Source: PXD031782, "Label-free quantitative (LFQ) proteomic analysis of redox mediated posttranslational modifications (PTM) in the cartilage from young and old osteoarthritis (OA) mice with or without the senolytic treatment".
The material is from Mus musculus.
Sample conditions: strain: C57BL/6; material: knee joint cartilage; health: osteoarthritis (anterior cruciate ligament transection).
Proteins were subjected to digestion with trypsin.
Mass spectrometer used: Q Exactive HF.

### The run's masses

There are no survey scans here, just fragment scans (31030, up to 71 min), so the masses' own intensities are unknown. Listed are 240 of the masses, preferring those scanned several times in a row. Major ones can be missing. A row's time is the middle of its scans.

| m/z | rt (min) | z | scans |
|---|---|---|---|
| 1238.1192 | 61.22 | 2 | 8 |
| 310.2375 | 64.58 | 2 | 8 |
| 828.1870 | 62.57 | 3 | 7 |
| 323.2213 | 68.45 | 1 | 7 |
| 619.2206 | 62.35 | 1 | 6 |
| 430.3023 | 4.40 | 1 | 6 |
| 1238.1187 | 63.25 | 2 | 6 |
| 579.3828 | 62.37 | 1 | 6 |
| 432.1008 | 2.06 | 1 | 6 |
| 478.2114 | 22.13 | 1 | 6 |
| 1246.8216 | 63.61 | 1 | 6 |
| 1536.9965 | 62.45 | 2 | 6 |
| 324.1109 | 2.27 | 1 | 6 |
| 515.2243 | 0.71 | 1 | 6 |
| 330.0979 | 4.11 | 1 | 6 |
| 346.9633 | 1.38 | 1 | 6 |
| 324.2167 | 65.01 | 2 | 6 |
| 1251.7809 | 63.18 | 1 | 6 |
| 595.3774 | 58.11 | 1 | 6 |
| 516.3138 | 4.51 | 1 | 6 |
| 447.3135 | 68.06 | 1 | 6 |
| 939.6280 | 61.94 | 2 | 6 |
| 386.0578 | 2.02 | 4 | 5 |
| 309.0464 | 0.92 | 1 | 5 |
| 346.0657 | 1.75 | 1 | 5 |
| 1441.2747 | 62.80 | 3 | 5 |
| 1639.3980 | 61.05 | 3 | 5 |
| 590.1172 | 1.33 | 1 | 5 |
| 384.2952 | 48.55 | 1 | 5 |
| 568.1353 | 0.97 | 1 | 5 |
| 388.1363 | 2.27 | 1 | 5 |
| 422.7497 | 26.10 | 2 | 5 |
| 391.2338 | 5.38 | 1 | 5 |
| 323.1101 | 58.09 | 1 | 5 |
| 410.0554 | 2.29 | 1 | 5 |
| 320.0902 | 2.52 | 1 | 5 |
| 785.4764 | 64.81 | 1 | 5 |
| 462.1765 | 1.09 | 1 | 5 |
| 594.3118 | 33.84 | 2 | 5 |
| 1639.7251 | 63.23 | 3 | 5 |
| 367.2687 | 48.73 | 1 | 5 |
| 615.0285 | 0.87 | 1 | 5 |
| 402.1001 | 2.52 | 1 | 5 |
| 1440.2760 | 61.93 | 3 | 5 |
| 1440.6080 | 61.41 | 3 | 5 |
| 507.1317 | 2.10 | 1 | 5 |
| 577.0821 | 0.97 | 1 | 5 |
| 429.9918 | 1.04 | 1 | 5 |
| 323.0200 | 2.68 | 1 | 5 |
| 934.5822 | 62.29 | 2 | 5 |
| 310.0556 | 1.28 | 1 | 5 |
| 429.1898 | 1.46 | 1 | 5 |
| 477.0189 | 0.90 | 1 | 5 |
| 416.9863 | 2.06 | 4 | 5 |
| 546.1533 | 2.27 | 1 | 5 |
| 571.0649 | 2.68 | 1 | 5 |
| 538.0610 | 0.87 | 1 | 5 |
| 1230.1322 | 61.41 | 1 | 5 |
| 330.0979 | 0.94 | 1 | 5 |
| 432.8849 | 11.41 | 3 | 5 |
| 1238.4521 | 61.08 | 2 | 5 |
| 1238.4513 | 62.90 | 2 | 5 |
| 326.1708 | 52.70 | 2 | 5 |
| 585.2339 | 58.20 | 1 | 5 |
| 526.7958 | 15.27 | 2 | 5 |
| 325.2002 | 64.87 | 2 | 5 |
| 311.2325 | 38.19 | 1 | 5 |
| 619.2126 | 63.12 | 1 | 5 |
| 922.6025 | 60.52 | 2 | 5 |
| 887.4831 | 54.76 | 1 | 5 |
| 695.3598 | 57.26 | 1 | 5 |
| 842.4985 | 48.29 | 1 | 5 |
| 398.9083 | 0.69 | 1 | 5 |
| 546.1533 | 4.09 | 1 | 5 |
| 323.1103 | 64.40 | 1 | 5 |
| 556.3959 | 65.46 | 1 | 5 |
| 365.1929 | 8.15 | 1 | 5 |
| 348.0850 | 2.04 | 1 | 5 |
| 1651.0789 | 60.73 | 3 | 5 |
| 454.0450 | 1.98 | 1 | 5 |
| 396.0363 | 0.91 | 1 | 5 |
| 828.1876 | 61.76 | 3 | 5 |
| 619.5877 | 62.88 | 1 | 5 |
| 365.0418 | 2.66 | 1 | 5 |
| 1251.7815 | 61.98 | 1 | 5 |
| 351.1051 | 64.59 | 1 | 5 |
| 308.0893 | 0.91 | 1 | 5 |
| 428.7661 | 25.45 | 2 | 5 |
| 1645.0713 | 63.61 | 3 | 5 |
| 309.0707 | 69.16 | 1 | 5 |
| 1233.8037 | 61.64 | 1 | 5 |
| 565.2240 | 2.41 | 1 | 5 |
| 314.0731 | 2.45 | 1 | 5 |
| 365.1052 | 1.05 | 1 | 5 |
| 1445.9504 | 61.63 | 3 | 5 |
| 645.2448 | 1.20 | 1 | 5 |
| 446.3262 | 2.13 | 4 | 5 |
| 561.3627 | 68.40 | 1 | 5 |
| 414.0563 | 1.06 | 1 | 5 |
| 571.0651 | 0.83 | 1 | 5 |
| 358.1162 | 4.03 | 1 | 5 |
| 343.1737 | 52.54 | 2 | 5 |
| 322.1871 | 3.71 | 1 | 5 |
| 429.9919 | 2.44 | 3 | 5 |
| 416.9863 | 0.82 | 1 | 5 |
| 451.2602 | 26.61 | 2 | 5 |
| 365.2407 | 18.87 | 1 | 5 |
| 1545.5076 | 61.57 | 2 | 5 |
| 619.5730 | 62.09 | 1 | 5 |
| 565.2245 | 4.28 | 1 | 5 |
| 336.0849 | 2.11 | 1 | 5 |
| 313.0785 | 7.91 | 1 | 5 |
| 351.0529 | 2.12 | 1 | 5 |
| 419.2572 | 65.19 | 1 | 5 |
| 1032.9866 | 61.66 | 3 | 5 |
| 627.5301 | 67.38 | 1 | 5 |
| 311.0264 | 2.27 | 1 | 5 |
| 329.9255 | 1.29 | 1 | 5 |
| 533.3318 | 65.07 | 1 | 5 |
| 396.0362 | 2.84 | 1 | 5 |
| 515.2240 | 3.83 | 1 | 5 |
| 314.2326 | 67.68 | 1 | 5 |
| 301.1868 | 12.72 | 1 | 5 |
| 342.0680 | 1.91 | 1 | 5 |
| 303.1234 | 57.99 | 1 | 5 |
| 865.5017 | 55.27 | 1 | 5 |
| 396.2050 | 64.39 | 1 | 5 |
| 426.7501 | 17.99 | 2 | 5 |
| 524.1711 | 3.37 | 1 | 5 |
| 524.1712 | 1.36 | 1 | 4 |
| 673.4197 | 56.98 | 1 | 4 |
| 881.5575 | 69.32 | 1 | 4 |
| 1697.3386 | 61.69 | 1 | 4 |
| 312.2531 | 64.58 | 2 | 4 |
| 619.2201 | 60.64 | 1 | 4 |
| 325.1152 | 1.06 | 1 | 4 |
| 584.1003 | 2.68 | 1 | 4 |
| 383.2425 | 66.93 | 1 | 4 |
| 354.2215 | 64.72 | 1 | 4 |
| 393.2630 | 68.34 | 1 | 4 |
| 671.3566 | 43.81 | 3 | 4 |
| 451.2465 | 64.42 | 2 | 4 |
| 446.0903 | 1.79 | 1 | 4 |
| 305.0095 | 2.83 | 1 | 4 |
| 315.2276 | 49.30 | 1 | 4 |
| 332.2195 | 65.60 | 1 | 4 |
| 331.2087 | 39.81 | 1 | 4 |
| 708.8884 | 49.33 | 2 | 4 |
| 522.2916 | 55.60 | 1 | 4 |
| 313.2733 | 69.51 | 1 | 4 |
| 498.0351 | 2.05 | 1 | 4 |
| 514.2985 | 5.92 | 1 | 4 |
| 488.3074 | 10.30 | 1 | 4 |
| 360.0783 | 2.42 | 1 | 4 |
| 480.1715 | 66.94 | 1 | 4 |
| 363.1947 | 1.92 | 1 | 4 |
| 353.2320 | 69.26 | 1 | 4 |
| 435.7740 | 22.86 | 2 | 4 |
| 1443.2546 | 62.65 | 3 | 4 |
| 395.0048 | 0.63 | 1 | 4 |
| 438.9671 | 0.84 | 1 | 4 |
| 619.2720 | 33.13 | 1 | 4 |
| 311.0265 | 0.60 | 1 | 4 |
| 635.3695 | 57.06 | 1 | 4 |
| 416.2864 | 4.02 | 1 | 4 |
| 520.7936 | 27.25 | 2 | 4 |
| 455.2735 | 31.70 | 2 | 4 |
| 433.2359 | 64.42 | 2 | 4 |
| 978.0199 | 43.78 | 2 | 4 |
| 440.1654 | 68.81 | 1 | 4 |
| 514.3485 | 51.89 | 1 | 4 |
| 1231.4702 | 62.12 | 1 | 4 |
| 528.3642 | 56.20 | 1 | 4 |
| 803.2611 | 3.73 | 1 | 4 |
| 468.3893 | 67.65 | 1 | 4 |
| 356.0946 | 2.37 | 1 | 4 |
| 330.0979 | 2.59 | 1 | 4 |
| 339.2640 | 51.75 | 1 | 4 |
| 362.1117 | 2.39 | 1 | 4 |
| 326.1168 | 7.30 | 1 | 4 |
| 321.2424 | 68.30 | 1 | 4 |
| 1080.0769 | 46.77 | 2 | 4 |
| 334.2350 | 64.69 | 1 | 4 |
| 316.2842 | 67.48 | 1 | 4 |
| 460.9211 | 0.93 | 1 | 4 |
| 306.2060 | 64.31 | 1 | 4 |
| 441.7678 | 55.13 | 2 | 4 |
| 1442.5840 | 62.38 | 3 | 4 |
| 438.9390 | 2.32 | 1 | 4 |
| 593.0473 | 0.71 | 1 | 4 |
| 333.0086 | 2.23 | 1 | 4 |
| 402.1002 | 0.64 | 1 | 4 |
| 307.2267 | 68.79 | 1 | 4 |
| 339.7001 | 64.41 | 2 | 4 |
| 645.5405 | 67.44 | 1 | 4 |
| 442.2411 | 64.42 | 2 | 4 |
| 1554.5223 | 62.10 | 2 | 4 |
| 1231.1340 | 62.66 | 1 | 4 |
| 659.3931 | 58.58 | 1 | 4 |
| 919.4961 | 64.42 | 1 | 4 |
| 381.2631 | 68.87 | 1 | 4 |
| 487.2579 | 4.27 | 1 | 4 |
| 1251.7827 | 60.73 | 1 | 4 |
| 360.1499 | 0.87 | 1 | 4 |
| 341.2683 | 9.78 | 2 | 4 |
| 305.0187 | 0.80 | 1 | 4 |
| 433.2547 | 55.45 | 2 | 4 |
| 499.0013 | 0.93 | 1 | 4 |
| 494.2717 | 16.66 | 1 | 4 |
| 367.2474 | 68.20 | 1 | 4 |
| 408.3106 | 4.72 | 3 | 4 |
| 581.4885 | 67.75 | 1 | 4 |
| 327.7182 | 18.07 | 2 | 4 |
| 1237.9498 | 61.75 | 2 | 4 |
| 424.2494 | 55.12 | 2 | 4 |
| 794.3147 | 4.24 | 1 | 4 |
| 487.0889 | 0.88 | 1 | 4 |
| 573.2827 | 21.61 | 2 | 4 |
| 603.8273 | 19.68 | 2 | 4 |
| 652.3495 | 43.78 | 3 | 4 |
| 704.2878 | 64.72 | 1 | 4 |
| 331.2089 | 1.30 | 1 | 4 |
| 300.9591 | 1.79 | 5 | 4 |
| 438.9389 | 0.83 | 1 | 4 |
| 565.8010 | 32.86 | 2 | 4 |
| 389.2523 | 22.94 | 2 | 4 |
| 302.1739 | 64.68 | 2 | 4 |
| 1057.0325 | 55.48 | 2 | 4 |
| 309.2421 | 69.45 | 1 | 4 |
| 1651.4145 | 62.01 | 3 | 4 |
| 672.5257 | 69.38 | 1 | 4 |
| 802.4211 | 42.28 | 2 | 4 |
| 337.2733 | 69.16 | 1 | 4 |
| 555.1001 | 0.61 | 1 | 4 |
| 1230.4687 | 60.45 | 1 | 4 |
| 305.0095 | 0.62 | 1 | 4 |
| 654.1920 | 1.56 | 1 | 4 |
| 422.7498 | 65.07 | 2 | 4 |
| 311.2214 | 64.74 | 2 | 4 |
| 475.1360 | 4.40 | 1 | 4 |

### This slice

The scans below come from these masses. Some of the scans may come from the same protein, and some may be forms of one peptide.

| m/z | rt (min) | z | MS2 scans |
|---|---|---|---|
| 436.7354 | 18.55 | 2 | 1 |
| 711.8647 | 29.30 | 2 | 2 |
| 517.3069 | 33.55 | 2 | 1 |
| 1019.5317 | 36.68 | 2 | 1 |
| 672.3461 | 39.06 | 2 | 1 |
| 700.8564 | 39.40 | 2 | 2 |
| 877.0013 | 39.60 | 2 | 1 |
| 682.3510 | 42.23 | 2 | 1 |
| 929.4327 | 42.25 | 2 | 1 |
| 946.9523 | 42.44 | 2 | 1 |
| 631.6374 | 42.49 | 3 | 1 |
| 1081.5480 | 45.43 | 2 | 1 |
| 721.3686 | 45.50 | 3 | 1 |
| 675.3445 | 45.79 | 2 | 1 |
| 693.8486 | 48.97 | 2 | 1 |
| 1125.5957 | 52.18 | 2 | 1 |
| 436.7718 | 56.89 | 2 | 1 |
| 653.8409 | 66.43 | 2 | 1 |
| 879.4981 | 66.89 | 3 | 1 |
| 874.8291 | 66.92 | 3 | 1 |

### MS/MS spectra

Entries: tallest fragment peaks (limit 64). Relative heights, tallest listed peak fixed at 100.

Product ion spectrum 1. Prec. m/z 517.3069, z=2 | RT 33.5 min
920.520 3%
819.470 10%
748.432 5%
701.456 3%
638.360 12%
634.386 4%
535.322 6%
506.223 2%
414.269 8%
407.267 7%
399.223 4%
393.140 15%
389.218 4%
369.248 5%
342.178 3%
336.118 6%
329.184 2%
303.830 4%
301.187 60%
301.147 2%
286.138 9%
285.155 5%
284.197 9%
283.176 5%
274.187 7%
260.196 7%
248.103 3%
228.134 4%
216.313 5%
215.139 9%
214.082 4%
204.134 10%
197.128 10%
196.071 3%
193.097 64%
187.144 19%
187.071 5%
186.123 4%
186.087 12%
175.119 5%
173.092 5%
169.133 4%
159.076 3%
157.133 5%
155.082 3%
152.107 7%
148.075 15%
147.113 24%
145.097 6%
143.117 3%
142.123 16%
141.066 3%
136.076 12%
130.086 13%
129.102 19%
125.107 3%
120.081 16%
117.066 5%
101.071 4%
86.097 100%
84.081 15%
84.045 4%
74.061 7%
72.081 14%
Top candidate: LTANVQFIK (prob. 0.99)
Source protein: N-acylethanolamine-hydrolyzing acid amidase (Naaa, Q9D7V9)
Fragment annotation: 86.097: immonium L/I, 147.113: y1, 129.102: y1-18, 187.144: a2, 120.081: immonium F, 84.081: immonium K-17, 72.081: immonium V, 130.086: y1-17, 197.128: b2-18, 819.470: y7, 215.139: b2, 74.061: immonium T, 407.267: y3, 260.196: y2, 535.322: y4, 285.155: internal ANV, 748.432: y6, 634.386: y5, 389.218: internal QFI, 101.071: immonium Q, 84.045: immonium Q-17, 342.178: internal NVQ, 920.520: y8

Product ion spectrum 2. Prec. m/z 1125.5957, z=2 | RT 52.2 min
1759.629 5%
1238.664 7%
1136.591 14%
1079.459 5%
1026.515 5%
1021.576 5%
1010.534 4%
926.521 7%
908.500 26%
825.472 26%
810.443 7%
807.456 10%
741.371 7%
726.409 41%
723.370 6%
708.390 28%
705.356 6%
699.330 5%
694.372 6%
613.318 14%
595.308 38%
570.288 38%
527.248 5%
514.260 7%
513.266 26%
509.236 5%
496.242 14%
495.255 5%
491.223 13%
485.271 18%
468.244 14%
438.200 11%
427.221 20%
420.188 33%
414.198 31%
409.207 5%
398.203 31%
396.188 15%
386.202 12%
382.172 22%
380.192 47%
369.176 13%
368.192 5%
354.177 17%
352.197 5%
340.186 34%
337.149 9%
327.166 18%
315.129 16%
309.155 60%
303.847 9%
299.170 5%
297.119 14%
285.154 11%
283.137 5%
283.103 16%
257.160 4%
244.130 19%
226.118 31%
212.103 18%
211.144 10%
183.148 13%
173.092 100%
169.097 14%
Top candidate: VEGGAVPLESSVLVTIEPAGTAPG (prob. 0.90)
Source protein: Basement membrane-specific heparan sulfate proteoglycan core protein (Hspg2, E9PZ16)
Fragment annotation: 173.092: y2, 570.288: y7, 340.186: internal PLE, 226.118: y3-18, 398.203: internal PAGTA, 414.198: b5, 513.266: b6, 427.221: internal PLES, 244.130: y3, 485.271: a6, 327.166: y4-18, 315.129: internal EGGA, 396.188: b5-18, 613.318: internal PLESSV, 386.202: a5, 285.154: internal GGAV, 1238.664: b13, 1026.515: b11, 495.255: b6-18, 699.330: y8

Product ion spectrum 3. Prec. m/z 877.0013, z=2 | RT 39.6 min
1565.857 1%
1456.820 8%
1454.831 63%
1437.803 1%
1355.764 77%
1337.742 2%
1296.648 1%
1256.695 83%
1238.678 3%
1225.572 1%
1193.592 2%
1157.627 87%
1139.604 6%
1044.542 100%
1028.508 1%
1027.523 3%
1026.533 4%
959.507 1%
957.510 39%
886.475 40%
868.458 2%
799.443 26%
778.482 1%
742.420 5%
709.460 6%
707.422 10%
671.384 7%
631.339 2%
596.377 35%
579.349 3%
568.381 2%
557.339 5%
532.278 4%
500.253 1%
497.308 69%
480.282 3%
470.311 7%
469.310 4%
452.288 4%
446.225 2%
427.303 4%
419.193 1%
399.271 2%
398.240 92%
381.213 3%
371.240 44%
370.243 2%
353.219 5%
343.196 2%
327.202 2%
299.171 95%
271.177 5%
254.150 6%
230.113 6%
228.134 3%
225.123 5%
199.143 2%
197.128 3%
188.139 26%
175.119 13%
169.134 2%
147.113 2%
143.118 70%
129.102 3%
Top candidate: (+57.02)-IQVVVLSASGANSVPVR (prob. 0.65)
Source protein: Basement membrane-specific heparan sulfate proteoglycan core protein (Hspg2, E9PZ16), if the peptide is right
Fragment annotation: 1044.542: y11, 299.171: b2, 398.240: b3, 1157.627: y12, 1256.695: y13, 1355.764: y14, 143.118: a1, 497.308: b4, 1454.831: y15, 371.240: y3, 886.475: y9, 957.510: y10, 596.377: b5, 799.443: y8, 175.119: y1, 671.384: y6, 470.311: y4, 709.460: b6, 271.177: a2, 742.420: y7, 557.339: y5, 1026.533: y11-18, 469.310: a4, 1238.678: y13-18, 228.134: internal QV, 1027.523: y11-17, 579.349: b5-17, 197.128: internal VP, 381.213: b3-17, 480.282: b4-17, 568.381: a5, 327.202: internal QVV, 868.458: y9-18, 199.143: internal VV, 370.243: a3, 169.134: internal VP-28, 1337.742: y14-18, 1437.803: y15-17, 1565.857: y16-17, 778.482: b7-18

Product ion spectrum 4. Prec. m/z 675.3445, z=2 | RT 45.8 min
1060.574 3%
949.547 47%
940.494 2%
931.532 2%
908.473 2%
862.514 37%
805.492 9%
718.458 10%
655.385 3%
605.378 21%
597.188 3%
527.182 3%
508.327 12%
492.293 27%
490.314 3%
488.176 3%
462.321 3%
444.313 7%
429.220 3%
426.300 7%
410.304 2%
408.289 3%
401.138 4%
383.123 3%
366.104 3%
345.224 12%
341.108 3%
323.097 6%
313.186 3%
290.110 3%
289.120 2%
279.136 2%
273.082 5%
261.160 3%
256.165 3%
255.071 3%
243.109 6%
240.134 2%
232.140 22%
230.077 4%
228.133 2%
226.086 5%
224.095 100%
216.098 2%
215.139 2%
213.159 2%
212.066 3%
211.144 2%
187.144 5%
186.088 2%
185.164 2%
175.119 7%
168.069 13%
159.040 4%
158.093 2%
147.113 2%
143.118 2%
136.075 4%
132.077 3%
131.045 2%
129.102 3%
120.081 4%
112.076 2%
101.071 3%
Top candidate: (+43.01)-DNQSGSLLFIGR (prob. 0.85)
Source protein: Serpin H1 (Serpinh1, P19324)
Fragment annotation: 949.547: y9, 862.514: y8, 492.293: y4, 232.140: y2, 605.378: y5, 345.224: y3, 718.458: y6, 805.492: y7, 175.119: y1, 243.109: internal NQ, 273.082: b2, 159.040: b1, 401.138: b3, 120.081: immonium F, 1060.574: y10-17, 101.071: immonium Q, 255.071: b2-18, 488.176: b4, 261.160: internal LF, 527.182: b5-18, 158.093: y1-17, 131.045: a1, 216.098: internal QS, 931.532: y9-18

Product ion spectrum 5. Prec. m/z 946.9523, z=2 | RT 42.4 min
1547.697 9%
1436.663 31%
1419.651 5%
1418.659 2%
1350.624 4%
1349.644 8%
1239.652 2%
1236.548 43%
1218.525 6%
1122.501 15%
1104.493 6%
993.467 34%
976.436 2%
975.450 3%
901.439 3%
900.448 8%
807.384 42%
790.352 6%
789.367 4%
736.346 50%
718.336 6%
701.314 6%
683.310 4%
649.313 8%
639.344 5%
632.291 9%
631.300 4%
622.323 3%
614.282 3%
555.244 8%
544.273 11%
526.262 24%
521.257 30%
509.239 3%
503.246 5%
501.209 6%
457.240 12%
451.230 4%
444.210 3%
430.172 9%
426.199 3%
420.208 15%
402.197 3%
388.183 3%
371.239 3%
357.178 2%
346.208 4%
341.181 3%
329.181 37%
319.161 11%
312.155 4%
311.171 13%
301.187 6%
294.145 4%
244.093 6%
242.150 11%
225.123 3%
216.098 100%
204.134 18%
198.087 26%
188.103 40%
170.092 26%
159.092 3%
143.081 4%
Top candidate: (+57.02)-SALQSINEWASQTTDGK (prob. 0.75)
Source protein: Serpin H1 (Serpinh1, P19324), if the peptide is right
Fragment annotation: 216.098: b2, 736.346: y7, 1236.548: y11, 807.384: y8, 188.103: a2, 329.181: b3, 993.467: y9, 1436.663: y13, 521.257: y5, 198.087: b2-18, 526.262: b5-18, 204.134: y2, 1122.501: y10, 420.208: y4, 311.171: b3-18, 457.240: b4, 544.273: b5, 242.150: internal LQ, 319.161: y3, 632.291: y6-17, 430.172: internal NEW, 1547.697: y14-17, 1349.644: y12, 900.448: b8, 649.313: y6, 790.352: y8-17, 244.093: internal NE, 301.187: a3, 501.209: internal NEWA, 718.336: y7-18, 1104.493: y10-18, 1419.651: y13-17, 639.344: b6-18, 503.246: y5-18, 631.300: y6-18, 789.367: y8-18, 444.210: internal SINE, 975.450: y9-18, 159.092: immonium W, 402.197: y4-18, 388.183: internal ASQT, 357.178: internal INE, 976.436: y9-17, 1418.659: y13-18

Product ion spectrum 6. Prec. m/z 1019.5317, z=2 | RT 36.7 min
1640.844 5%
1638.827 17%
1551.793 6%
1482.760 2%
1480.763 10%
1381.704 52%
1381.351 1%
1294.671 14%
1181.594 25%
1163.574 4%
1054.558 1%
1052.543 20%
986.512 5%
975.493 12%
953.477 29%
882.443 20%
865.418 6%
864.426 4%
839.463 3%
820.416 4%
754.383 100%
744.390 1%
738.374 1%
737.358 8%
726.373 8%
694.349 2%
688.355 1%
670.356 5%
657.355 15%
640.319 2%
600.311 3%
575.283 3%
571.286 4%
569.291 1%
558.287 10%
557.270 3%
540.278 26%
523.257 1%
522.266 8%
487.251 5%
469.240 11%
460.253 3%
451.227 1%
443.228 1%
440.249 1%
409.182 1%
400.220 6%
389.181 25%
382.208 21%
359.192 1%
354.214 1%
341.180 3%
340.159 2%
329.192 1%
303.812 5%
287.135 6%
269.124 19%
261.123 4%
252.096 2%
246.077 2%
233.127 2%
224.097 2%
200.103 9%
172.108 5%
Top candidate: (+57.02)-AASISAVSLEVAQPGPSSGPR (prob. 0.70)
Source protein: Basement membrane-specific heparan sulfate proteoglycan core protein (Hspg2, E9PZ16), if the peptide is right
Fragment annotation: 754.383: y8, 1381.704: y14, 953.477: y10, 540.278: b6-18, 1181.594: y12, 382.208: b4-18, 1052.543: y11, 882.443: y9, 269.124: b3-18, 1638.827: y17, 657.355: b7, 1294.671: y13, 469.240: b5-18, 1480.763: y15, 558.287: b6, 200.103: b2, 726.373: b8-18, 737.358: y8-17, 400.220: b4, 1551.793: y16, 865.418: y9-17, 287.135: b3, 487.251: b5, 172.108: a2, 986.512: b10, 1163.574: y12-18, 864.426: y9-18, 839.463: b9-18, 600.311: y6, 329.192: y3, 744.390: b8, 359.192: internal ASIS

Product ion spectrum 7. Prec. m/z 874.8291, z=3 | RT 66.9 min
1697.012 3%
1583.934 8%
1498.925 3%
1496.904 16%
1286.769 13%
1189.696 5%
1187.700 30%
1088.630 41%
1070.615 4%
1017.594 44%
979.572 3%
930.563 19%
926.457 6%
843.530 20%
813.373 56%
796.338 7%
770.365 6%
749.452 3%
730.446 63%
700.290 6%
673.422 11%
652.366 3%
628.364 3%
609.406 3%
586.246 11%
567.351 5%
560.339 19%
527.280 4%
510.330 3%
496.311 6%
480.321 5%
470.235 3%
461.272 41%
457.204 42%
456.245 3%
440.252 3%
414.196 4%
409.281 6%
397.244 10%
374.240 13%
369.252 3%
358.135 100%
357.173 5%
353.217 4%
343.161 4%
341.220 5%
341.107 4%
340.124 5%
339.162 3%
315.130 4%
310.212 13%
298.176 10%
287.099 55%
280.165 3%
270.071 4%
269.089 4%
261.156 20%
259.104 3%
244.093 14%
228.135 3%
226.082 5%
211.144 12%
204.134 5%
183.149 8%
Top candidate: (+43.01)-DQAVENILLSPLVVASSLGLVSLGGK (prob. 0.90)
Source protein: Serpin H1 (Serpinh1, P19324)
Fragment annotation: 358.135: b3, 730.446: y8, 813.373: b7, 287.099: b2, 1017.594: y11, 457.204: b4, 1088.630: y12, 461.272: y5, 1187.700: y13, 843.530: y9, 261.156: y3, 560.339: y6, 930.563: y10, 1496.904: y16, 244.093: internal EN, 310.212: internal PLV, 1286.769: y14, 374.240: y4, 211.144: internal PL, 586.246: b5, 673.422: y7, 298.176: internal LSP, 397.244: internal SPLV, 183.149: internal PL-28, 1583.934: y17, 700.290: b6, 926.457: b8, 409.281: internal PLVV, 567.351: internal PLVVAS, 340.124: b3-18, 204.134: y2, 226.082: internal EN-18, 341.220: internal NIL, 480.321: internal PLVVA, 1070.615: y12-18, 414.196: internal AVEN, 269.089: b2-18, 270.071: b2-17, 343.161: internal VEN, 341.107: b3-17, 1697.012: y18, 280.165: internal LSP-18, 456.245: internal VENI, 228.135: internal NI, 259.104: a2

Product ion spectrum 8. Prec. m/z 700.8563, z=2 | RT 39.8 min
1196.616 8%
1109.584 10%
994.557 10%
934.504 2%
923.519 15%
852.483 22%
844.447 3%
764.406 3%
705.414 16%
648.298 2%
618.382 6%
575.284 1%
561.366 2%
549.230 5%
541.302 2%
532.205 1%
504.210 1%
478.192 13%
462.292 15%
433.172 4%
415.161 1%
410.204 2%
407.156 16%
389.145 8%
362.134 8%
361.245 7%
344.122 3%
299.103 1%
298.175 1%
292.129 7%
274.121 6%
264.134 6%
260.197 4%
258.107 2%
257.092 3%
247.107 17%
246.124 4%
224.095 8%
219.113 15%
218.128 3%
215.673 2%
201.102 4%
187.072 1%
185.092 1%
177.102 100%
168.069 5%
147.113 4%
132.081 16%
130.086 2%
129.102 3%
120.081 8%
Top candidate: (+57.02)-FSDAAFSGVTTLK (prob. 0.85)
Source protein: Chondroadherin (Chad, O55226)
Fragment annotation: 177.102: a1, 852.483: y8, 705.414: y7, 407.156: b3, 219.113: internal AF, 462.292: y4, 923.519: y9, 478.192: b4, 994.557: y10, 1109.584: y11, 120.081: immonium F, 1196.616: y12, 389.145: b3-18, 292.129: b2, 361.245: y3, 618.382: y6, 264.134: a2, 274.121: b2-18, 549.230: b5, 147.113: y1, 260.197: y2, 129.102: y1-18, 258.107: internal DAA, 561.366: y5, 130.086: y1-17, 187.072: internal DA

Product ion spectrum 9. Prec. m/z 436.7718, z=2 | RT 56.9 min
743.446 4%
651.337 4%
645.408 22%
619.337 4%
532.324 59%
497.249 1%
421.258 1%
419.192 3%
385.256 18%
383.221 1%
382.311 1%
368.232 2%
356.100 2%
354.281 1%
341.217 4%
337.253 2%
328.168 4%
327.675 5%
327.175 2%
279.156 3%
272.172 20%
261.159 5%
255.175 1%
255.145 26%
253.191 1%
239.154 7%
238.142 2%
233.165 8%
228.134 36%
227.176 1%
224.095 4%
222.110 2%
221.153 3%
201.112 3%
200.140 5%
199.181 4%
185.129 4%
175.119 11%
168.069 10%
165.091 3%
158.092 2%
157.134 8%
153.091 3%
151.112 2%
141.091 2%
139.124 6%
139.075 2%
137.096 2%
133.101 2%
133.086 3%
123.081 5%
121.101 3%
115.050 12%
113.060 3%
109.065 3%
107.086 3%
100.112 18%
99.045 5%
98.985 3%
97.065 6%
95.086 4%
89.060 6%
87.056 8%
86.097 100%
Top candidate: (+43.01)-ALLFIPR (prob. 0.90)
Source protein: Heat shock protein HSP 90-beta (Hsp90ab1, P11499) (or a close relative)
Fragment annotation: 86.097: immonium L/I, 532.324: y4, 228.134: b2, 255.145: y2-17, 645.408: y5, 272.172: y2, 385.256: y3, 115.050: b1, 175.119: y1, 233.165: internal LF-28, 87.056: a1, 200.140: a2, 261.159: internal LF, 199.181: internal LL-28, 341.217: b3, 158.092: y1-17, 368.232: y3-17, 227.176: internal LL

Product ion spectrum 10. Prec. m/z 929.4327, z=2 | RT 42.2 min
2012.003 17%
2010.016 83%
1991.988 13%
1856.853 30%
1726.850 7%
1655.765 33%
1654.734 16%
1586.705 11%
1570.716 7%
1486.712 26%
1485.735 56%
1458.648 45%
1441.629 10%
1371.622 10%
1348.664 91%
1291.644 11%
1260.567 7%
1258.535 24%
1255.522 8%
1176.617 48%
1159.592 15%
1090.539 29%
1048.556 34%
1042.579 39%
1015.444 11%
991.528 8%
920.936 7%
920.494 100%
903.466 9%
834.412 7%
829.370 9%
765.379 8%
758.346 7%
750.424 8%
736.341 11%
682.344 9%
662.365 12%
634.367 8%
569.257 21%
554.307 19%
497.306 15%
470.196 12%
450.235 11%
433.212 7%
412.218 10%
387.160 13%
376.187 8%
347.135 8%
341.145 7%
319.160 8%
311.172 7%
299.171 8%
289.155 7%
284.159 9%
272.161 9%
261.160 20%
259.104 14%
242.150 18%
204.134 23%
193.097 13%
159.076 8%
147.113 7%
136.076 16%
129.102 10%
Top candidate: not identified

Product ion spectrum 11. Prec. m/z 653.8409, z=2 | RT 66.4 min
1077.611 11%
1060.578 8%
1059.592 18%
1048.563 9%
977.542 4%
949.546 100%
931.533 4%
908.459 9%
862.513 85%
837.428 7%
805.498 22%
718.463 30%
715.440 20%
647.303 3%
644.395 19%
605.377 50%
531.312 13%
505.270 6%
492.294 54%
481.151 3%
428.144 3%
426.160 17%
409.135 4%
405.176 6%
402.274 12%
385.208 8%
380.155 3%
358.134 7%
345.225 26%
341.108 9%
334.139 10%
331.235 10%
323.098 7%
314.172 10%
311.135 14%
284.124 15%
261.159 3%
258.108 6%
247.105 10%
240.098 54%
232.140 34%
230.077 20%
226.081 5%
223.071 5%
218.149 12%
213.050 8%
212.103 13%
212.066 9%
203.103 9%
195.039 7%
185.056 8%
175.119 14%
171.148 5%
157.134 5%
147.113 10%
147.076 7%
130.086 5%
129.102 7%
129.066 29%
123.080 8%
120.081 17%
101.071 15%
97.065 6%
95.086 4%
Against scan 4, this peptide measures about 43.01 Da lighter. Recurring here: scan 4's y2, y3, y4, y5, y6, y7, y8 and y9. Moved by the same mass: that scan's b2 to 230.077, b3 to 358.134.
Top candidate: DNQSGSLLFIGR (prob. 0.99)
Source protein: Serpin H1 (Serpinh1, P19324)
Fragment annotation: 949.546: y9, 862.513: y8, 492.294: y4, 605.377: y5, 232.140: y2, 718.463: y6, 345.225: y3, 805.498: y7, 230.077: b2, 1059.592: y10-18, 120.081: immonium F, 101.071: immonium Q, 175.119: y1, 1077.611: y10, 341.108: b3-17, 212.066: b2-18, 213.050: b2-17, 1060.578: y10-17, 358.134: b3, 931.533: y9-18, 428.144: b4-17, 261.159: internal LF

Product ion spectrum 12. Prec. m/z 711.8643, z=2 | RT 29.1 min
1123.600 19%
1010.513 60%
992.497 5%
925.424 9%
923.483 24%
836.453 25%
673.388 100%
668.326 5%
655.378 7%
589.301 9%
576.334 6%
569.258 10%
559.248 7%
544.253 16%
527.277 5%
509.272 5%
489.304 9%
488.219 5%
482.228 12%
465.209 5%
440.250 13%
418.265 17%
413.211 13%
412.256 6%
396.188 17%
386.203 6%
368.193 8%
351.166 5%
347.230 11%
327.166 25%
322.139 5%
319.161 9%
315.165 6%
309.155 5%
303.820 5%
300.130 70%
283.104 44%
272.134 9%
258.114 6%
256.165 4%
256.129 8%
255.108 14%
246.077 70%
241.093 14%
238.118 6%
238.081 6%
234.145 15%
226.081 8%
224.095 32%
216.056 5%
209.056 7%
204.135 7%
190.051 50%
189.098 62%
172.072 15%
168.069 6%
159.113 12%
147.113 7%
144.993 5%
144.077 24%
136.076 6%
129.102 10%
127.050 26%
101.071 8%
Top candidate: (+57.02)-NQLSSYPSAALSK (prob. 0.85)
Source protein: Chondroadherin (Chad, O55226)
Fragment annotation: 673.388: y7, 300.130: b2, 1010.513: y10, 283.104: b2-17, 836.453: y8, 327.166: internal PSAA, 923.483: y9, 144.077: a1, 1123.600: y11, 418.265: y4, 396.188: b3-17, 234.145: y2, 172.072: b1, 413.211: b3, 440.250: internal PSAAL, 347.230: y3, 129.102: y1-18, 272.134: a2, 489.304: y5, 256.129: internal PSA, 101.071: immonium Q, 655.378: y7-18, 147.113: y1, 576.334: y6, 238.118: internal PSA-18, 136.076: immonium Y, 992.497: y10-18, 256.165: internal AAL

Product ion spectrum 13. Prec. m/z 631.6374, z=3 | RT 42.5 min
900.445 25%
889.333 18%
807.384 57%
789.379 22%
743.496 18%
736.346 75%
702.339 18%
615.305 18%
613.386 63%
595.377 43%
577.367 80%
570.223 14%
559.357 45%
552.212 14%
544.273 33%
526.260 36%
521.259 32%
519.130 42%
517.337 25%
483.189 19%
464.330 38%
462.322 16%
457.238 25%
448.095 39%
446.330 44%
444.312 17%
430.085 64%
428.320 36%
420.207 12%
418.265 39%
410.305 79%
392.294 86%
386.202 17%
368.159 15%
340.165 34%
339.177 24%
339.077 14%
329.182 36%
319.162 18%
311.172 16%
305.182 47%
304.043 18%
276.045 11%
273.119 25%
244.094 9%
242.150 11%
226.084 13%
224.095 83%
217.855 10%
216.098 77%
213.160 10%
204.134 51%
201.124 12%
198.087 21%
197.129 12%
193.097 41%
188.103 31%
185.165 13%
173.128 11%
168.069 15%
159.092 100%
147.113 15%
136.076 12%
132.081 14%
Top candidate: (+57.02)-SALQSINEWASQTTDGK (prob. 0.70)
Source protein: Serpin H1 (Serpinh1, P19324), if the peptide is right
Fragment annotation: 159.092: immonium W, 216.098: b2, 736.346: y7, 807.384: y8, 204.134: y2, 526.260: b5-18, 329.182: b3, 544.273: b5, 521.259: y5, 188.103: a2, 900.445: b8, 457.238: b4, 789.379: y8-18, 198.087: b2-18, 319.162: y3, 311.172: b3-18, 147.113: y1, 420.207: y4

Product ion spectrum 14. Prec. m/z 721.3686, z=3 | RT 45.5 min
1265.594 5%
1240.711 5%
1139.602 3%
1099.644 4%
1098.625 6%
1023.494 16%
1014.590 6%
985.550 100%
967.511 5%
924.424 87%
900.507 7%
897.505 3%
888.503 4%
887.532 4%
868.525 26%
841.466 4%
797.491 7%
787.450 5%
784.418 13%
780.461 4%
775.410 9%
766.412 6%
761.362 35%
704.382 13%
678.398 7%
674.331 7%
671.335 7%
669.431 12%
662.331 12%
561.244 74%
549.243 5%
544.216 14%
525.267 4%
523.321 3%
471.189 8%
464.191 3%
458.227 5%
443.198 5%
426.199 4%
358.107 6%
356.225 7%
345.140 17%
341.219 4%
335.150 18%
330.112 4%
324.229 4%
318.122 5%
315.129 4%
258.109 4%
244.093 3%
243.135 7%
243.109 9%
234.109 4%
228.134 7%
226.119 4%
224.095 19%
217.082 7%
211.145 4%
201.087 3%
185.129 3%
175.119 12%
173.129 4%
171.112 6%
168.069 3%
Top candidate: VAEGSVQIINQVYSIPEC(+57.02)R (prob. 0.99)
Source protein: Hexokinase-3 (Hk3, Q3TRM8)
Fragment annotation: 924.424: y7, 561.244: y4, 761.362: y6, 335.150: y2, 345.140: internal AEGS, 1023.494: y8, 544.216: y4-17, 784.418: b8, 175.119: y1, 243.109: internal NQ, 228.134: internal VQ, 674.331: y5, 671.335: b7, 171.112: b2, 766.412: b8-18, 1265.594: y10, 318.122: y2-17, 525.267: b6-18, 341.219: internal VQI, 426.199: b5-18, 258.109: internal AEG, 211.145: internal IP, 201.087: internal AE, 1139.602: b11, 897.505: b9, 464.191: y3

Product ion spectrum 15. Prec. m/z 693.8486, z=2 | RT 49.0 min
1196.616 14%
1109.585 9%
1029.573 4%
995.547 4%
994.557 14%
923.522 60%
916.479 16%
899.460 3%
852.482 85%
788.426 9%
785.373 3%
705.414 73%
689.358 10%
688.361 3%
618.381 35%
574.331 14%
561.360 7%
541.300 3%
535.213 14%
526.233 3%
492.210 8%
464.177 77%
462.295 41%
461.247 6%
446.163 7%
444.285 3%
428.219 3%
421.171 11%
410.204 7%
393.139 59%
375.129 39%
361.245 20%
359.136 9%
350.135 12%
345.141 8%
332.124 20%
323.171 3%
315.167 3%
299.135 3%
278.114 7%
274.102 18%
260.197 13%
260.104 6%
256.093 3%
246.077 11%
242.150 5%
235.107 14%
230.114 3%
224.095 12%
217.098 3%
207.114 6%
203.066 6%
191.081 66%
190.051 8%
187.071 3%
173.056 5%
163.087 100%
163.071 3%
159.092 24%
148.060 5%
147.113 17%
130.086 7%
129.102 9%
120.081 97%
Relative to scan 8, the neutral mass is about 14.02 Da lighter. Shared peaks include that scan's y5, y6, y7, y8, y9, y10, y11 and y12. Moved by the same mass: scan 8's b2 to 278.114, b3 to 393.139, b4 to 464.177, b5 to 535.213.
Top candidate: (+43.01)-FSDAAFSGVTTLK (prob. 0.90)
Source protein: Chondroadherin (Chad, O55226)
Fragment annotation: 163.087: a1, 120.081: immonium F, 852.482: y8, 464.177: b4, 705.414: y7, 191.081: b1, 923.522: y9, 393.139: b3, 462.295: y4, 375.129: b3-18, 618.381: y6, 361.245: y3, 274.102: internal SDA, 147.113: y1, 994.557: y10, 235.107: internal FS, 535.213: b5, 1196.616: y12, 260.197: y2, 129.102: y1-18, 1109.585: y11, 345.141: internal SDAA, 446.163: b4-18, 130.086: y1-17, 278.114: b2, 561.360: y5, 207.114: internal FS-28, 260.104: b2-18, 203.066: internal SD, 217.098: internal FS-18, 187.071: internal DA, 256.093: internal SDA-18, 444.285: y4-18

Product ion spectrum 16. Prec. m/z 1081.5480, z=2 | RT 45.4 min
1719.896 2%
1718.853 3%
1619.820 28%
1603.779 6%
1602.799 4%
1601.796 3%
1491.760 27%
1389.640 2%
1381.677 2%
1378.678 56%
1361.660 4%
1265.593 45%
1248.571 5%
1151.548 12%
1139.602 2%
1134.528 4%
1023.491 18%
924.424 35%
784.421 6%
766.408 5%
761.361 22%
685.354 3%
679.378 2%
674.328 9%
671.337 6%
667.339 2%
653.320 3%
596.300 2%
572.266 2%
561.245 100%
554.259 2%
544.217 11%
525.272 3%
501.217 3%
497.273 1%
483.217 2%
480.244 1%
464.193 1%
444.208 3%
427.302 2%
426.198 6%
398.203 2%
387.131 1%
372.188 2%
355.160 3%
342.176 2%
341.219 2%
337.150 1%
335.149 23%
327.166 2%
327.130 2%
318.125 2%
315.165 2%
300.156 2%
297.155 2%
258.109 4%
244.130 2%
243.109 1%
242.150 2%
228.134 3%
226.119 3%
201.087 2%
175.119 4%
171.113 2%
Same neutral mass as scan 14, in a different charge state and at about the same time. The peaks in common include scan 14's y2, y3, y4, y5, y6, y7, y8 and y10.
Top candidate: VAEGSVQIINQVYSIPEC(+57.02)R (prob. 0.99)
Source protein: Hexokinase-3 (Hk3, Q3TRM8)
Fragment annotation: 561.245: y4, 1378.678: y11, 1265.593: y10, 924.424: y7, 1619.820: y13, 1491.760: y12, 335.149: y2, 761.361: y6, 1023.491: y8, 1151.548: y9, 544.217: y4-17, 674.328: y5, 671.337: b7, 784.421: b8, 426.198: b5-18, 1248.571: y10-17, 766.408: b8-18, 1602.799: y13-17, 258.109: internal AEG, 175.119: y1, 1134.528: y9-17, 1361.660: y11-17, 653.320: b7-18, 444.208: b5, 1601.796: y13-18, 228.134: internal VQ, 525.272: b6-18, 226.119: internal GSV-18, 318.125: y2-17, 297.155: internal SVQ-18, 372.188: internal GSVQ, 341.219: internal VQI, 171.113: b2, 201.087: internal AE, 342.176: internal NQV, 300.156: b3, 244.130: internal GSV, 315.165: internal SVQ, 1139.602: b11, 242.150: internal QI, 243.109: internal NQ, 387.131: internal PEC(+57.02), 464.193: y3

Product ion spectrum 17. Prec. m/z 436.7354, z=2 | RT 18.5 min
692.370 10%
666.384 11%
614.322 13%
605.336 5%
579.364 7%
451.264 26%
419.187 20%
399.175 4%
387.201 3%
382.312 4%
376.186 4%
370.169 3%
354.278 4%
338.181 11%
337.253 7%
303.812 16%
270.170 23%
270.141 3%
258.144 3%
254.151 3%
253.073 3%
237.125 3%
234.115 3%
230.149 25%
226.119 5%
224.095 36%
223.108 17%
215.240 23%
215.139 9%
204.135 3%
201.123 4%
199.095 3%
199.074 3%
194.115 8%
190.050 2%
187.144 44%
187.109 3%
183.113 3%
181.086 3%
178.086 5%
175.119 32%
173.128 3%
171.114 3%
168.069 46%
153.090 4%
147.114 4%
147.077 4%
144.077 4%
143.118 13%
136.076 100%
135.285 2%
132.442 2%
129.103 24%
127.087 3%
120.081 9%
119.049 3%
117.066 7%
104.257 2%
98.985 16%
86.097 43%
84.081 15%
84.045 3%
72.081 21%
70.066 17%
Top candidate: none found

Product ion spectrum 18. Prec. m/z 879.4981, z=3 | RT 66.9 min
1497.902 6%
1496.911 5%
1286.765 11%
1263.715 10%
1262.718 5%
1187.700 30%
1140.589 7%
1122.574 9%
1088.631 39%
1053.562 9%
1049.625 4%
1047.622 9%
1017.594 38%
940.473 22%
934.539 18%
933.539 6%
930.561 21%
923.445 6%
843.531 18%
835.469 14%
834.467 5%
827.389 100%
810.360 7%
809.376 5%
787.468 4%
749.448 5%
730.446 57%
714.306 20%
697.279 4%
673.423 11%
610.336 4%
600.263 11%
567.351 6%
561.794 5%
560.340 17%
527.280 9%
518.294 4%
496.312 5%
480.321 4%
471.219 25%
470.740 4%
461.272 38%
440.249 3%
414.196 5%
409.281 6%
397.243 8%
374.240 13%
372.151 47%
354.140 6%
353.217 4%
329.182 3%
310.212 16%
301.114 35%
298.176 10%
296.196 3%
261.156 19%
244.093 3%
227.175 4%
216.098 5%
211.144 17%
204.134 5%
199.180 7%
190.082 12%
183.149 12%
Top candidate: (+57.02)-DQAVENILLSPLVVASSLGLVSLGGK (prob. 0.50) / D(+57.02)QAVENILLSPLVVASSLGLVSLGGK (prob. 0.15)
The peaks do not settle the modification site.
Source protein: Serpin H1 (Serpinh1, P19324), if the peptide is right
Fragment annotation, assuming the first: 827.389: b7, 730.446: y8, 372.151: b3, 1088.631: y12, 461.272: y5, 1017.594: y11, 301.114: b2, 1187.700: y13, 471.219: b4, 940.473: b8, 930.561: y10, 714.306: b6, 261.156: y3, 843.531: y9, 560.340: y6, 211.144: internal PL, 310.212: internal PLV, 374.240: y4, 183.149: internal PL-28, 600.263: b5, 673.423: y7, 1286.765: y14, 298.176: internal LSP, 1122.574: b10-18, 1053.562: b9, 397.243: internal SPLV, 1140.589: b10, 810.360: b7-17, 199.180: internal IL-28, 923.445: b8-17, 1497.902: y16 M+1, 409.281: internal PLVV, 354.140: b3-18, 567.351: internal PLVVAS, 1496.911: y16, 809.376: b7-18, 204.134: y2, 414.196: internal AVEN, 216.098: internal EN-28, 227.175: internal IL, 480.321: internal PLVVA, 697.279: b6-17, 244.093: internal EN

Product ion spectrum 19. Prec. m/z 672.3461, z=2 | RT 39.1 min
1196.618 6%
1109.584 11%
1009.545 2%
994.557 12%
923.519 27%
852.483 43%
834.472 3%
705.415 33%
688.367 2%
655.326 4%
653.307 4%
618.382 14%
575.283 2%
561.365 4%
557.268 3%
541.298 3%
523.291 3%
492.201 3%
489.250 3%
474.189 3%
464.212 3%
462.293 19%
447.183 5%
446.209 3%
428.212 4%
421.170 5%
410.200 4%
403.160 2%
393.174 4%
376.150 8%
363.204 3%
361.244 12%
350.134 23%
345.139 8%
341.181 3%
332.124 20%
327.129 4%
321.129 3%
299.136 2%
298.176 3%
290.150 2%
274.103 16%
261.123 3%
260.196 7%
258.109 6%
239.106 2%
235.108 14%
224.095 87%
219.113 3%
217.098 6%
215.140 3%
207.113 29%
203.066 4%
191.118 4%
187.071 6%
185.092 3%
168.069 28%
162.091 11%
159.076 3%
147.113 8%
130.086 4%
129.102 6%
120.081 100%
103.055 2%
Compared with scan 8, the neutral mass is about 57.02 Da lighter. The peaks in common include scan 8's y5, y6, y7, y8, y9, y10, y11 and y12. Shifted by that mass: that scan's b2 to 235.108, b3 to 350.134, b4 to 421.170.
Top candidate: FSDAAFSGVTTLK (prob. 0.99)
Source protein: Chondroadherin (Chad, O55226)
Fragment annotation: 120.081: immonium F, 852.483: y8, 705.415: y7, 207.113: a2, 923.519: y9, 350.134: b3, 332.124: b3-18, 462.293: y4, 274.103: internal SDA, 235.108: b2, 618.382: y6, 361.244: y3, 994.557: y10, 1109.584: y11, 345.139: internal SDAA, 147.113: y1, 260.196: y2, 217.098: b2-18, 258.109: internal DAA, 187.071: internal DA, 1196.618: y12, 129.102: y1-18, 421.170: b4, 130.086: y1-17, 561.365: y5, 203.066: internal SD, 393.174: a4, 191.118: internal AF-28, 159.076: internal DA-28, 219.113: internal AF, 834.472: y8-18, 215.140: internal TL, 403.160: b4-18, 290.150: internal AAF

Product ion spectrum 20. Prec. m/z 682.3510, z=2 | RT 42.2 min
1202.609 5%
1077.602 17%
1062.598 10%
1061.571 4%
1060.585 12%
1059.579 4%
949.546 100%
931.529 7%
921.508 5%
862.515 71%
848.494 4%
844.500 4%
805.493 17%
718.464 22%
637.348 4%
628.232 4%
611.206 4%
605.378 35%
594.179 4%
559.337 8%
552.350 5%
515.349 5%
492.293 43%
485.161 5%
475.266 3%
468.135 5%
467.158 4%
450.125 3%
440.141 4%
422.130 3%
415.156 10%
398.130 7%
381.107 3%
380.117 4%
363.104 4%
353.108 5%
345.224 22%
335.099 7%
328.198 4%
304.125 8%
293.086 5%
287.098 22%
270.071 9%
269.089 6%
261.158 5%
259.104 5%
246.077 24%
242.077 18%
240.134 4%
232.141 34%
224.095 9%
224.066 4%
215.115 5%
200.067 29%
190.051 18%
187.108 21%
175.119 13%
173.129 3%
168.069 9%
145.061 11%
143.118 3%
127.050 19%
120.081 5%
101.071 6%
Compared with scan 11, the neutral mass is about 57.02 Da heavier. The peaks in common include that scan's y3, y4, y5, y6, y7, y8, y9 and y10. Shifted by that mass: scan 11's b2 to 287.098, b3 to 415.156.
Top candidate: (+57.02)-DNQSGSLLFIGR (prob. 0.65)
Source protein: Serpin H1 (Serpinh1, P19324), if the peptide is right
Fragment annotation: 949.546: y9, 862.515: y8, 492.293: y4, 605.378: y5, 232.141: y2, 345.224: y3, 718.464: y6, 287.098: b2, 1077.602: y10, 805.493: y7, 175.119: y1, 1060.585: y10-17, 145.061: a1, 415.156: b3, 270.071: b2-17, 931.529: y9-18, 398.130: b3-17, 101.071: immonium Q, 269.089: b2-18, 485.161: b4-17, 215.115: y2-17, 259.104: a2, 261.158: internal LF, 120.081: immonium F, 628.232: b6-18, 844.500: y8-18, 328.198: y3-17, 475.266: y4-17

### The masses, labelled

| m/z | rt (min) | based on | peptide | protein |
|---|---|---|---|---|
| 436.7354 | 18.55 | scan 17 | not assigned | - |
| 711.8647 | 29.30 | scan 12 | (+57.02)-NQLSSYPSAALSK | Chad |
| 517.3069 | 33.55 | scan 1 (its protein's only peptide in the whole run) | LTANVQFIK | Naaa (rests on one peptide) |
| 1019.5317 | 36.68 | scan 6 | (+57.02)-AASISAVSLEVAQPGPSSGPR (uncertain) | Hspg2, if the peptide is right |
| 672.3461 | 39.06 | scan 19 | FSDAAFSGVTTLK | Chad |
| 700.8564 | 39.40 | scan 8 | (+57.02)-FSDAAFSGVTTLK | Chad |
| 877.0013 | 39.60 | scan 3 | (+57.02)-IQVVVLSASGANSVPVR (uncertain) | Hspg2, if the peptide is right |
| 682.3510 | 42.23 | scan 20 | (+57.02)-DNQSGSLLFIGR (uncertain) | Serpinh1, if the peptide is right |
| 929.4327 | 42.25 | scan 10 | not assigned | - |
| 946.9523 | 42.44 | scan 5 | (+57.02)-SALQSINEWASQTTDGK (uncertain) | Serpinh1, if the peptide is right |
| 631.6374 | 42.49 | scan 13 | (+57.02)-SALQSINEWASQTTDGK (uncertain) | Serpinh1, if the peptide is right |
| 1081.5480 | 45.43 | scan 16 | VAEGSVQIINQVYSIPEC(+57.02)R | Hk3 |
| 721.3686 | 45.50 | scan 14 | VAEGSVQIINQVYSIPEC(+57.02)R | Hk3 |
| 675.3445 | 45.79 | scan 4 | (+43.01)-DNQSGSLLFIGR | Serpinh1 |
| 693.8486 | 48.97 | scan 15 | (+43.01)-FSDAAFSGVTTLK | Chad |
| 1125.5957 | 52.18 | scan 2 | VEGGAVPLESSVLVTIEPAGTAPG | Hspg2 |
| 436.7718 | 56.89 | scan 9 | (+43.01)-ALLFIPR | Hsp90ab1 (or a close relative) |
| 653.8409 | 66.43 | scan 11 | DNQSGSLLFIGR | Serpinh1 |
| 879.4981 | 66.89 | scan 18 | (+57.02)-DQAVENILLSPLVVASSLGLVSLGGK (only a guess) | Serpinh1, if the peptide is right |
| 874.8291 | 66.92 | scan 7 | (+43.01)-DQAVENILLSPLVVASSLGLVSLGGK | Serpinh1 |

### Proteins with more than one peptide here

- Scans 4, 7 and 11: 2 peptides of Serpin H1 (Serpinh1, P19324). These scans cover residues 60-85 and 393-404 of its 417 residues. Scans 5, 13, 18 and 20 may belong here too.
- Scans 8, 12, 15 and 19: 2 peptides of Chondroadherin (Chad, O55226). These scans cover residues 204-216 and 258-270 of its 358 residues.